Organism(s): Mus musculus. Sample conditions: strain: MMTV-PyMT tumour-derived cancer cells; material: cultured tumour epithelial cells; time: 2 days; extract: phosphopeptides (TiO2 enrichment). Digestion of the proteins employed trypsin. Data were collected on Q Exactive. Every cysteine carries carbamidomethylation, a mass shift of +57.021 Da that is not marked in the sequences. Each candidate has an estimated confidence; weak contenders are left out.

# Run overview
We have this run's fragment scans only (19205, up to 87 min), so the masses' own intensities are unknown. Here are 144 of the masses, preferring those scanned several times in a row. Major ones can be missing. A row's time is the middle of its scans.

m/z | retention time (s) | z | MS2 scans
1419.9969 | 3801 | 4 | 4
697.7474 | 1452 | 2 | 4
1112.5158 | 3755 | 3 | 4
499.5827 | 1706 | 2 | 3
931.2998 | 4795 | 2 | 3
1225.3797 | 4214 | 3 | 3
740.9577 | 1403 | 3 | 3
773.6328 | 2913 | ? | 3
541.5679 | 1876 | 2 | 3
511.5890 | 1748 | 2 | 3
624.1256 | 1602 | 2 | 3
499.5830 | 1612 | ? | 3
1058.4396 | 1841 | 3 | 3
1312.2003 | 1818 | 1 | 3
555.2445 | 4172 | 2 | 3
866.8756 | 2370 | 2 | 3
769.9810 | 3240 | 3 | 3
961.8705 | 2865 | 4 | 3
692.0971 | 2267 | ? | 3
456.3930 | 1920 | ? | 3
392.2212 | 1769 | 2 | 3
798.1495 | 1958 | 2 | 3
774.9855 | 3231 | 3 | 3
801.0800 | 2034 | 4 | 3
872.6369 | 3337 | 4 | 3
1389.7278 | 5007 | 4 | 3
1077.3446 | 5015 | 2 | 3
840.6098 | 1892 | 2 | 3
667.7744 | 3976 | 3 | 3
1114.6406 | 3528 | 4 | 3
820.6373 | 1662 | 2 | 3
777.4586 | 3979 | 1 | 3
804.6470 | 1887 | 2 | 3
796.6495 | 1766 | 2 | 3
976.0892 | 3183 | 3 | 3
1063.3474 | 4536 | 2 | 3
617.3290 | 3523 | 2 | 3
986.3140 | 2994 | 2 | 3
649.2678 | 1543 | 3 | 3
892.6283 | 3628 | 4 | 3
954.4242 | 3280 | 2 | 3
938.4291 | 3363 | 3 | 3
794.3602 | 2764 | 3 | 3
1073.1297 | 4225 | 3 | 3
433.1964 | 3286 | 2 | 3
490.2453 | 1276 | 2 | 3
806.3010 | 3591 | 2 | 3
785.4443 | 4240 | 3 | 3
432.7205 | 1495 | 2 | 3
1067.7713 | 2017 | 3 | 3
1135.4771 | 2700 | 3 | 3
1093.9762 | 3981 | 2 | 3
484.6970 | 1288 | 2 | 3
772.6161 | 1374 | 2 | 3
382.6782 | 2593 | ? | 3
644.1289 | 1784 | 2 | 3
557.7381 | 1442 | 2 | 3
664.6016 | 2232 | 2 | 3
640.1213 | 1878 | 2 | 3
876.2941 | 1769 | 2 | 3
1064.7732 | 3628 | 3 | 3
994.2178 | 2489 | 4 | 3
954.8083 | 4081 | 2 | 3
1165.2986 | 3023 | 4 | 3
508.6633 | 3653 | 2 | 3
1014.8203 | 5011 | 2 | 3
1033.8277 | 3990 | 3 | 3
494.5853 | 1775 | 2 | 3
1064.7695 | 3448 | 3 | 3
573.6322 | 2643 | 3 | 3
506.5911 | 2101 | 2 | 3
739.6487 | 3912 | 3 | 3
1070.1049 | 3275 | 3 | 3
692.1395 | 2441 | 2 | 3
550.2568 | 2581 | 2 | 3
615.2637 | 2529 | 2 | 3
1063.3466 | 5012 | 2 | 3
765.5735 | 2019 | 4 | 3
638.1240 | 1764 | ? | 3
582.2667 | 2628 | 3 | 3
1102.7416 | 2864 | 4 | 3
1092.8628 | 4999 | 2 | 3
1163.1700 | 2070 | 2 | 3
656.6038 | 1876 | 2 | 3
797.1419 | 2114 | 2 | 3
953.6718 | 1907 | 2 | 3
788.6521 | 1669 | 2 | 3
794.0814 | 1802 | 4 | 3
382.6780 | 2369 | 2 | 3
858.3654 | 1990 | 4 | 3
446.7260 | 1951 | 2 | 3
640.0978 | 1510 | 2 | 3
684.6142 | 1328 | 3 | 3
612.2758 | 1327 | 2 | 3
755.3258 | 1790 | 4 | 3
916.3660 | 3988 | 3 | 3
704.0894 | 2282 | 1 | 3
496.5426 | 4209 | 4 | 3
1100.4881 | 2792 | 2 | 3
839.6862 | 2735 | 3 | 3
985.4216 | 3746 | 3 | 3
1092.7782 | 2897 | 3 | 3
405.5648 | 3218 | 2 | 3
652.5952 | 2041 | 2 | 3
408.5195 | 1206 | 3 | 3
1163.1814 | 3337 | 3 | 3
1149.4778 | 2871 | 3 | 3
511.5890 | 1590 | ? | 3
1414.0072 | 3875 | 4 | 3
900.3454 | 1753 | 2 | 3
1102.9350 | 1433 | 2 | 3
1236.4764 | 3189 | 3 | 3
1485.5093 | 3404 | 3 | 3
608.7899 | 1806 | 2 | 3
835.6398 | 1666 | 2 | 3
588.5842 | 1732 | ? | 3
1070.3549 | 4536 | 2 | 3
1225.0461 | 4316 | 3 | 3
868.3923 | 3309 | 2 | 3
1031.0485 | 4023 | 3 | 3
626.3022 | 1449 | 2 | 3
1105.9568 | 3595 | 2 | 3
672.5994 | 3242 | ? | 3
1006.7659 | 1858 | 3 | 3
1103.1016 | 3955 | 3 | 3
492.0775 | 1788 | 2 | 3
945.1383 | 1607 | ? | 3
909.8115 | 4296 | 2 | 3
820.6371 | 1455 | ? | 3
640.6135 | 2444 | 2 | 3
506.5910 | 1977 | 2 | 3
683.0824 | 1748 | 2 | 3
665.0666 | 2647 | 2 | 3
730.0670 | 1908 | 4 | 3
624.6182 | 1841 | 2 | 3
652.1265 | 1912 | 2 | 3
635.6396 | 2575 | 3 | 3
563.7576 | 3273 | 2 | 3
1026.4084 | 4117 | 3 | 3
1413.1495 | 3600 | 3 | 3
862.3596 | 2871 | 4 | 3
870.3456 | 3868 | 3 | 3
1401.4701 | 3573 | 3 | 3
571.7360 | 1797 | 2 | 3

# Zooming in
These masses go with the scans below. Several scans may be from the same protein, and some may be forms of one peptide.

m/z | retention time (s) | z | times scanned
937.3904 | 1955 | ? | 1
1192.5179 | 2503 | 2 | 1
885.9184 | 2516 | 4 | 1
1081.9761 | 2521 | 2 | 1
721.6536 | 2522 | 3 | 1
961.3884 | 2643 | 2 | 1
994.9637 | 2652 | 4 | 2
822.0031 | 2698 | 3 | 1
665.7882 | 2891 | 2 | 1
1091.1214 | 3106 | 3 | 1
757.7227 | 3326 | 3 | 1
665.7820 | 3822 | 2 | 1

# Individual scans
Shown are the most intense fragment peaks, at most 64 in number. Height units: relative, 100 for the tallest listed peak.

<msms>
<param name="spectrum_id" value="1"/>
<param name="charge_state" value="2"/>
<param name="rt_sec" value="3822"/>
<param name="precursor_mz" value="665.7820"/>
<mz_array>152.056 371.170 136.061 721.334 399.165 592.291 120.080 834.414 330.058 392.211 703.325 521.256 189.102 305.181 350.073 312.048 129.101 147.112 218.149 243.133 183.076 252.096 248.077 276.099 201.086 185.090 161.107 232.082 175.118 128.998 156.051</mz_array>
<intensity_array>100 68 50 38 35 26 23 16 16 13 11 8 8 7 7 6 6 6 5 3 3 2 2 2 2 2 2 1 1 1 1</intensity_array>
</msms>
Peaks accounted for: 147.112 y1, 218.149 y2, 305.181 y3, 392.211 y4, 521.256 y5, 592.291 y6, 721.334 y7, 834.414 y8, 183.076 b2, 350.073 b3, 129.101 y1-H2O, 703.325 y7-H2O, 252.096 b3-H3PO4, 399.165 b4-H3PO4, 201.086 internal-EA, 243.133 internal-LE, 120.080 Imm-F
Proposed sequence: (pyro)-QAS(ph)FLEAESSAK
Chance of being right: 99%

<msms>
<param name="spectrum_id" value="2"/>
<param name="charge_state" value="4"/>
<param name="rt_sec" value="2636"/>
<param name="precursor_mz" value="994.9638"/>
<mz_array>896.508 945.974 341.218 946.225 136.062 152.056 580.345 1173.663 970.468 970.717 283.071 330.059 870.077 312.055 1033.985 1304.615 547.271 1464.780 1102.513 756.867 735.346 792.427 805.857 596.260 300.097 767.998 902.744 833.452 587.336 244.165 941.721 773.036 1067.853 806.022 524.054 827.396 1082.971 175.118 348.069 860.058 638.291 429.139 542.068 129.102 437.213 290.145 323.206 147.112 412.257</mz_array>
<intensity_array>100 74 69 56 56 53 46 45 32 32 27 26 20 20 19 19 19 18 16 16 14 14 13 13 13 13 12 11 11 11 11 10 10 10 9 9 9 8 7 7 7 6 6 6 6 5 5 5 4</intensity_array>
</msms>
Peaks accounted for: 147.112 y1, 244.165 y2, 341.218 y3, 412.257 y4, 580.345 y6, 792.427 y8, 1173.663 y12, 587.336 y12(2+), 1464.780 y14, 129.102 y1-H2O, 323.206 y3-H2O, 596.260 b10-H3PO4(2+), 805.857 b14-H3PO4(2+), 1082.971 b20-H3PO4(2+), 970.468 prec-H3PO4(4+), 970.717 prec-H3PO4(4+) iso1
Proposed sequence: LS(ph)RGS(ph)IDREDGSFQGPTGNQHIYQPVGKPDPAAPPK
Chance of being right: 75%
Next best: LS(ph)RGSIDREDGS(ph)FQGPTGNQHIYQPVGKPDPAAPPK 5%; LSRGS(ph)IDREDGS(ph)FQGPTGNQHIYQPVGKPDPAAPPK 5%
Localization is not certain.

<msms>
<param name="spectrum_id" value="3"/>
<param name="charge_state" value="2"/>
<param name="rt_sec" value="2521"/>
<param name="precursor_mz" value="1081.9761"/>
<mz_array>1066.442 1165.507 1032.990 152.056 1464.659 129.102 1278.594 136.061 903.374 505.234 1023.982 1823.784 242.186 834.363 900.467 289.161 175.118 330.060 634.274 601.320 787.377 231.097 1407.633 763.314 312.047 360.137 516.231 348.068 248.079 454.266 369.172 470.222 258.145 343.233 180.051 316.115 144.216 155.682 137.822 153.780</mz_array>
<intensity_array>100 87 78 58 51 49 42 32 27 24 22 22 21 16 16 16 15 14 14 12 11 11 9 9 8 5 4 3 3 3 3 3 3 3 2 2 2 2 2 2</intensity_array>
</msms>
Peaks accounted for: 175.118 y1, 289.161 y2, 505.234 y4, 634.274 y5, 763.314 y6, 834.363 y7, 242.186 b2, 343.233 b3, 601.320 b5, 787.377 b7, 900.467 b8, 903.374 y8-H3PO4, 1066.442 y9-H3PO4, 1165.507 y10-H3PO4, 1278.594 y11-H3PO4, 1407.633 y12-H3PO4, 1464.659 y13-H3PO4, 1823.784 y16-H3PO4, 454.266 b4-H2O, 1032.990 prec-H3PO4(2+), 231.097 internal-TE, 316.115 internal-EEG, 360.137 internal-TEE
Proposed sequence: LKTEEGEIVYS(ph)AEESENR
Chance of being right: 99%

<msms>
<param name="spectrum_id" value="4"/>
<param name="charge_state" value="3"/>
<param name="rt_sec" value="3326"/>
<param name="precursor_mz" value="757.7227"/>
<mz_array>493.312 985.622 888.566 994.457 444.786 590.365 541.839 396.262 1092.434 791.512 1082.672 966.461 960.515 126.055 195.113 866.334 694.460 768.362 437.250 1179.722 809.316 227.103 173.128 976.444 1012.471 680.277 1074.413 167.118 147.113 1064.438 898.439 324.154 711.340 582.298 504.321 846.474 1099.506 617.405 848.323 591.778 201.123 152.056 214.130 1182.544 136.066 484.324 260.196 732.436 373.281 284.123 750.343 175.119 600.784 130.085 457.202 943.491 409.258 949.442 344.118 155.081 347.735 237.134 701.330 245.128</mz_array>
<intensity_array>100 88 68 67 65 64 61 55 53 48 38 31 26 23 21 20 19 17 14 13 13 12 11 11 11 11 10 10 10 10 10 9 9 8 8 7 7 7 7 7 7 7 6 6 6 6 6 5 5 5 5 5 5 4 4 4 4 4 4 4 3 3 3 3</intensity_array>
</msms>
Peaks accounted for: 175.119 y1, 484.324 y4, 694.460 y6, 347.735 y6(2+), 791.512 y7, 396.262 y7(2+), 888.566 y8, 444.786 y8(2+), 985.622 y9, 493.312 y9(2+), 1082.672 y10, 541.839 y10(2+), 1179.722 y11, 590.365 y11(2+), 214.130 b2, 680.277 b6, 809.316 b7, 866.334 b8, 1092.434 b10, 582.298 b6-H3PO4, 711.340 b7-H3PO4, 768.362 b8-H3PO4, 848.323 b8-H2O, 994.457 b10-H3PO4, 1064.438 a10, 155.081 internal-GP, 167.118 internal-PP-CO, 195.113 internal-PP, 227.103 internal-PE, 284.123 internal-EGP, 324.154 internal-PEP, 617.405 internal-PPLPLV
Proposed sequence: RGS(ph)LGEEGPEPPPPPPLPLVR
Chance of being right: 99%

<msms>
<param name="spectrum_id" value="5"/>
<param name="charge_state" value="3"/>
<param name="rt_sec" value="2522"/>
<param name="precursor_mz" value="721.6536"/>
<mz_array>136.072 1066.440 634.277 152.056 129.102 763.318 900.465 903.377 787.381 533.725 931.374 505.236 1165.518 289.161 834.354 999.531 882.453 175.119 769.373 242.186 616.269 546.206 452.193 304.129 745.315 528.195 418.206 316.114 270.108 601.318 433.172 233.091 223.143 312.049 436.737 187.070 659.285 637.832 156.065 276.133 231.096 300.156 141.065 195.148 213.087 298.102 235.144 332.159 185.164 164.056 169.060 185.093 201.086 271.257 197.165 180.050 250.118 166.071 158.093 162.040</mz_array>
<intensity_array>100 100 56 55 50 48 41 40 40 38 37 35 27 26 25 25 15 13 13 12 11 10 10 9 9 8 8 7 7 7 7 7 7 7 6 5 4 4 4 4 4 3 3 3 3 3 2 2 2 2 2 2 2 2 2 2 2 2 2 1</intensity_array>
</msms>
Same neutral mass as scan 3, at another charge and at about the same time. Recurring here: that scan's b7, b8, y1, y2, y4, y5, y6 and y7.
Peaks accounted for: 175.119 y1, 289.161 y2, 418.206 y3, 505.236 y4, 634.277 y5, 763.318 y6, 834.354 y7, 242.186 b2, 601.318 b5, 787.381 b7, 900.465 b8, 999.531 b9, 158.093 y1-NH3, 616.269 y5-H2O, 745.315 y6-H2O, 903.377 y8-H3PO4, 452.193 y8-H3PO4(2+), 1066.440 y9-H3PO4, 533.725 y9-H3PO4(2+), 1165.518 y10-H3PO4, 769.373 b7-H2O, 882.453 b8-H2O, 169.060 internal-EG-H2O, 187.070 internal-EG, 201.086 internal-AE, 213.087 internal-TE-H2O, 231.096 internal-TE, 298.102 internal-EEG-H2O, 300.156 internal-GEI, 316.114 internal-EEG
Proposed sequence: LKTEEGEIVYS(ph)AEESENR
Chance of being right: 99%

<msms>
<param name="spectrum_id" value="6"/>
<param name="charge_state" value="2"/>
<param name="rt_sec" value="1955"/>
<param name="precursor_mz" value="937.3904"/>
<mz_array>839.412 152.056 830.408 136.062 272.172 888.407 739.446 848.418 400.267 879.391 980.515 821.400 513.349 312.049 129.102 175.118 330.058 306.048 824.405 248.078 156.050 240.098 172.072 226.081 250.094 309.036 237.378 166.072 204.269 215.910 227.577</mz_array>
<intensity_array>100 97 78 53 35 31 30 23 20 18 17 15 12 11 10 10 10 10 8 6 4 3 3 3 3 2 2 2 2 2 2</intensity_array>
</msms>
Peaks accounted for: 175.118 y1, 272.172 y2, 400.267 y3, 513.349 y4, 739.446 y6, 240.098 b2, 980.515 y9-H3PO4, 888.407 prec-H3PO4(2+)
Proposed sequence: (pyro)-QQS(ph)SSSKGDS(ph)PELKPR
Chance of being right: 30%
Next best: (pyro)-QQSS(ph)SSKGDS(ph)PELKPR 25%; (pyro)-QQSSS(ph)SKGDS(ph)PELKPR 20%; (pyro)-QQSSSS(ph)KGDS(ph)PELKPR 15%
Localization is not certain.

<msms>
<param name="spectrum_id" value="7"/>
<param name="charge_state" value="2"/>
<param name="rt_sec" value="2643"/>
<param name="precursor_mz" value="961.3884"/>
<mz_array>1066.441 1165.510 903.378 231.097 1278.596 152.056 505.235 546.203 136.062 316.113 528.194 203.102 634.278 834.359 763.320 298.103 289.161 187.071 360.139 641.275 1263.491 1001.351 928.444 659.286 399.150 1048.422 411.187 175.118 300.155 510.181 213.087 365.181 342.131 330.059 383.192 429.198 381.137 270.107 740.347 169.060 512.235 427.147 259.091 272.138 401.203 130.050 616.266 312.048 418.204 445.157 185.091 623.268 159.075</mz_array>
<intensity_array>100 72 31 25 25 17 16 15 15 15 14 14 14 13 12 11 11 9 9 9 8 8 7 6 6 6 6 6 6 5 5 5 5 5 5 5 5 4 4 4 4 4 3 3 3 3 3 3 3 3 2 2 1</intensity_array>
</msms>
Relative to scan 3, this peptide measures about 241.18 Da lighter. Recurring here: that scan's y1, y2, y4, y5, y6 and y7. Moved by the same mass: that scan's b5 to 360.139 (b3 here), b7 to 546.203 (b5 here), b8 to 659.286 (b6 here).
Peaks accounted for: 175.118 y1, 289.161 y2, 418.204 y3, 505.235 y4, 634.278 y5, 763.320 y6, 834.359 y7, 1001.351 y8, 1263.491 y10, 231.097 b2, 360.139 b3, 546.203 b5, 659.286 b6, 272.138 y2-NH3, 616.266 y5-H2O, 903.378 y8-H3PO4, 1066.441 y9-H3PO4, 1165.510 y10-H3PO4, 1278.596 y11-H3PO4, 213.087 b2-H2O, 342.131 b3-H2O, 399.150 b4-H2O, 528.194 b5-H2O, 641.275 b6-H2O, 740.347 b7-H2O, 203.102 a2, 159.075 internal-EG-CO, 169.060 internal-EG-H2O, 187.071 internal-EG, 259.091 internal-EE, 298.103 internal-EEG-H2O, 300.155 internal-GEI, 316.113 internal-EEG, 429.198 internal-EGEI, 445.157 internal-EEGE
Proposed sequence: TEEGEIVYS(ph)AEESENR
Chance of being right: 99%

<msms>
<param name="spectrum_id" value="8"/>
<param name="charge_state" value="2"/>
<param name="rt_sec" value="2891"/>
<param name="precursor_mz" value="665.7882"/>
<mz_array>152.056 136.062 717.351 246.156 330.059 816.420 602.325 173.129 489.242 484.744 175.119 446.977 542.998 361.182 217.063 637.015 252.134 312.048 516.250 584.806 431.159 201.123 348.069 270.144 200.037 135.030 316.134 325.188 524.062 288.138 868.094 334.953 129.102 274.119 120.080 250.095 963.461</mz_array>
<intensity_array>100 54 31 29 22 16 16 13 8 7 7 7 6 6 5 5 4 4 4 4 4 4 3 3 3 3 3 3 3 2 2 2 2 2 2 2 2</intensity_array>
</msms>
Peaks accounted for: 175.119 y1, 246.156 y2, 361.182 y3, 489.242 y4, 602.325 y5, 717.351 y6, 816.420 y7, 963.461 y8, 201.123 b2, 270.144 b3-H3PO4, 516.250 b5-H3PO4, 173.129 a2
Proposed sequence: SLS(ph)M(ox)VDLQDAR
Chance of being right: 90%
Next best: S(ph)LSM(ox)VDLQDAR 5%
Localization is not certain.

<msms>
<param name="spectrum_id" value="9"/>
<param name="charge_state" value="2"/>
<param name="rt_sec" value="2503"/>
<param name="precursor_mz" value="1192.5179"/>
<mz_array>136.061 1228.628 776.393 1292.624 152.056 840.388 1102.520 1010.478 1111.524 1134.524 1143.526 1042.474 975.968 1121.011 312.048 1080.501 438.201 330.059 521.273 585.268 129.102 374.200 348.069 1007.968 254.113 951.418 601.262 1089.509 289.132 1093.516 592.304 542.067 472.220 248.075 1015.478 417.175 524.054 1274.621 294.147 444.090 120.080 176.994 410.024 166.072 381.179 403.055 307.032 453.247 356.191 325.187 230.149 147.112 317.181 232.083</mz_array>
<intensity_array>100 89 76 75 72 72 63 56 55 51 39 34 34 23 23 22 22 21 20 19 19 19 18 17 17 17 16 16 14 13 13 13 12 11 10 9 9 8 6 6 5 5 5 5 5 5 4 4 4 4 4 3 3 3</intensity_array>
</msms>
Peaks accounted for: 147.112 y1, 294.147 y2, 381.179 y3, 438.201 y4, 585.268 y5, 840.388 y8, 1292.624 y12, 1007.968 y18(2+), 129.102 y1-H2O, 230.149 y2-CH4SO, 317.181 y3-CH4SO, 374.200 y4-CH4SO, 521.273 y5-CH4SO, 592.304 y6-CH4SO, 776.393 y8-CH4SO, 951.418 y9-NH3, 1228.628 y12-CH4SO, 1274.621 y12-H2O, 975.968 y18-CH4SO(2+), 1042.474 y19-H3PO4(2+), 1143.526 prec-H3PO4(2+), 325.187 internal-PVQ, 356.191 internal-VQQ, 453.247 internal-PVQQ, 120.080 Imm-F
Proposed sequence: TTS(ph)FAESCKPVQQPSAFGSM(ox)K
Chance of being right: 50%
Next best: T(ph)TSFAESCKPVQQPSAFGSM(ox)K 30%; TTSFAES(ph)CKPVQQPSAFGSM(ox)K 5%
Localization is not certain.

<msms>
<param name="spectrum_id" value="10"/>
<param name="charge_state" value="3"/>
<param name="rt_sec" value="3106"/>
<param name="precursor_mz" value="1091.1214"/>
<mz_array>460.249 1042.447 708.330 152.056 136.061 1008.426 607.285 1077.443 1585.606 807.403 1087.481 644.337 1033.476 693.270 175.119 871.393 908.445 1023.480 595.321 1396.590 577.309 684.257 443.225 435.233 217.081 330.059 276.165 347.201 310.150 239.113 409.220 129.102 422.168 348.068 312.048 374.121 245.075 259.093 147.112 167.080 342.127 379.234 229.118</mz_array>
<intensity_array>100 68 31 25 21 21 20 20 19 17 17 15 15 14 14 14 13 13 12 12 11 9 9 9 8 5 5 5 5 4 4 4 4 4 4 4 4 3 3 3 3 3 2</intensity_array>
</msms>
Peaks accounted for: 175.119 y1, 276.165 y2, 460.249 y4, 607.285 y5, 708.330 y6, 871.393 y7, 1087.481 y9, 239.113 b2, 310.150 b3, 409.220 b4, 595.321 b6, 693.270 b12(2+), 1585.606 b14, 443.225 y4-NH3, 644.337 y6-CH4SO, 807.403 y7-CH4SO, 908.445 y8-CH4SO, 1396.590 y12-CH4SO, 577.309 b6-H2O, 684.257 b12-H2O(2+), 217.081 internal-SE, 229.118 internal-ID, 245.075 internal-DE, 259.093 internal-EE, 374.121 internal-DEE
Proposed sequence: THAVSVSETDDY(ph)AEIIDEEDTYTM(ox)PSTR
Chance of being right: 40%
Next best: THAVSVS(ph)ETDDYAEIIDEEDTYTM(ox)PSTR 30%; THAVSVSET(ph)DDYAEIIDEEDTYTM(ox)PSTR 15%
Localization is not certain.

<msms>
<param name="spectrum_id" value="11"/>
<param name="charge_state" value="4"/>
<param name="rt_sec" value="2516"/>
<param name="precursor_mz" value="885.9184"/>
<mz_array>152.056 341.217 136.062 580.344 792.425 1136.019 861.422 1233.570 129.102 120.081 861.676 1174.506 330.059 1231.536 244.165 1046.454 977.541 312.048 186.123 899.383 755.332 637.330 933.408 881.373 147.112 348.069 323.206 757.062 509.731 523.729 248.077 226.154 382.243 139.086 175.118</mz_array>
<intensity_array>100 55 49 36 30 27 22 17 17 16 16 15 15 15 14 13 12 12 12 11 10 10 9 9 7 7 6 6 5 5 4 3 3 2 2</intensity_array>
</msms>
Peaks accounted for: 147.112 y1, 244.165 y2, 341.217 y3, 580.344 y6, 792.425 y8, 977.541 y10, 757.062 y22(3+), 129.102 y1-H2O, 226.154 y2-H2O, 323.206 y3-H2O, 755.332 b7-H3PO4, 899.383 b9-H3PO4, 1046.454 b10-H3PO4, 523.729 b10-H3PO4(2+), 1174.506 b11-H3PO4, 1231.536 b12-H3PO4, 933.408 b18-H3PO4(2+), 1233.570 b23-H3PO4(2+), 861.422 prec-H3PO4(4+), 186.123 internal-GK, 382.243 internal-PVGK, 120.081 Imm-F, 861.676 prec-H3PO4(4+) iso1
Proposed sequence: GS(ph)IDREDGSFQGPTGNQHIYQPVGKPDPAAPPK
Chance of being right: 70%
Next best: GSIDREDGS(ph)FQGPTGNQHIYQPVGKPDPAAPPK 20%
Localization is not certain.

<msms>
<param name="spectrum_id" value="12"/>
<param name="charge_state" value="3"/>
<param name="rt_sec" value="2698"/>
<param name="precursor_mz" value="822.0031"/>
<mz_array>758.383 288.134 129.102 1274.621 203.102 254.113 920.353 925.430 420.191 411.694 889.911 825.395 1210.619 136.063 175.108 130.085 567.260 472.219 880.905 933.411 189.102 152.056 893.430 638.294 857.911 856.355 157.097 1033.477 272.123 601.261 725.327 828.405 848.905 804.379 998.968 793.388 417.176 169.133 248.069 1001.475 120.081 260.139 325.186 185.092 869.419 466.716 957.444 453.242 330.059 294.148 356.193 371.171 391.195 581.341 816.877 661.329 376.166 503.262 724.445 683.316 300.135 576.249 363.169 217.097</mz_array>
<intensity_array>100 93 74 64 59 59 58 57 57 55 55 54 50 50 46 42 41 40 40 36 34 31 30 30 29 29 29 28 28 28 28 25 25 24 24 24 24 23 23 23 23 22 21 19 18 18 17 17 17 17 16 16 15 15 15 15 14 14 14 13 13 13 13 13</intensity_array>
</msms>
Peaks accounted for: 294.148 y2, 920.353 y8, 203.102 b2, 129.102 y1-H2O, 130.085 y1-NH3, 363.169 y3-H3PO4, 420.191 y4-H3PO4, 567.260 y5-H3PO4, 638.294 y6-H3PO4, 725.327 y7-H3PO4, 411.694 y8-H3PO4(2+), 1274.621 y12-H3PO4, 825.395 y15-H3PO4(2+), 889.911 y16-H3PO4(2+), 925.430 y17-H3PO4(2+), 998.968 y18-H3PO4(2+), 185.092 b2-H2O, 272.123 b3-H3PO4, 856.355 b15-NH3(2+), 175.108 a2, 325.186 internal-PVQ, 356.193 internal-VQQ, 376.166 internal-SCK, 453.242 internal-PVQQ, 120.081 Imm-F
Proposed sequence: TTS(ph)FAESCKPVQQPSAFGS(ph)M(ox)K
Chance of being right: 85%
Next best: TT(ph)SFAESCKPVQQPSAFGS(ph)M(ox)K 10%
Localization is not certain.

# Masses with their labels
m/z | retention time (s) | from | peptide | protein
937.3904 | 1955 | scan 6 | (pyro)-QQS(ph)SSSKGDS(ph)PELKPR (site uncertain) | Dab2ip
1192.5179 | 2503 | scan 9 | TTS(ph)FAESCKPVQQPSAFGSM(ox)K (site uncertain) | Gsk3b
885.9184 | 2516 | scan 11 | GS(ph)IDREDGSFQGPTGNQHIYQPVGKPDPAAPPK (site uncertain) | Ptk2
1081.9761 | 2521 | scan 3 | LKTEEGEIVYS(ph)AEESENR | Hnrnpll
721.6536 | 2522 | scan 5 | LKTEEGEIVYS(ph)AEESENR | Hnrnpll
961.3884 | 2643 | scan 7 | TEEGEIVYS(ph)AEESENR | Hnrnpll
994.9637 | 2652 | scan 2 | LS(ph)RGS(ph)IDREDGSFQGPTGNQHIYQPVGKPDPAAPPK (site uncertain) | Ptk2
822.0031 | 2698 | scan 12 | TTS(ph)FAESCKPVQQPSAFGS(ph)M(ox)K (site uncertain) | Gsk3b
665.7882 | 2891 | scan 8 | SLS(ph)M(ox)VDLQDAR (site uncertain) | Dab2ip
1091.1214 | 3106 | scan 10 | THAVSVSETDDY(ph)AEIIDEEDTYTM(ox)PSTR (site uncertain) | Ptk2
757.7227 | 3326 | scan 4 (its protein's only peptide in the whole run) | RGS(ph)LGEEGPEPPPPPPLPLVR | Nfatc4 (rests on one peptide)
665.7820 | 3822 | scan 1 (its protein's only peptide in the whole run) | (pyro)-QAS(ph)FLEAESSAK | Rin2 (rests on one peptide)

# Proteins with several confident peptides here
- Scans 2, 10 and 11: 3 peptides of Focal adhesion kinase 1 (Ptk2, P34152). These scans cover residues 386-413 and 839-874 of its 1052 residues.
- Scans 3, 5 and 7: 2 peptides of Heterogeneous nuclear ribonucleoprotein L-like (Hnrnpll, Q921F4). These scans cover residues 27-44 of its 591 residues.
- Scans 6 and 8: 2 peptides of Disabled homolog 2-interacting protein (Dab2ip, Q3UHC7). These scans cover residues 745-755 and 969-984 of its 1189 residues.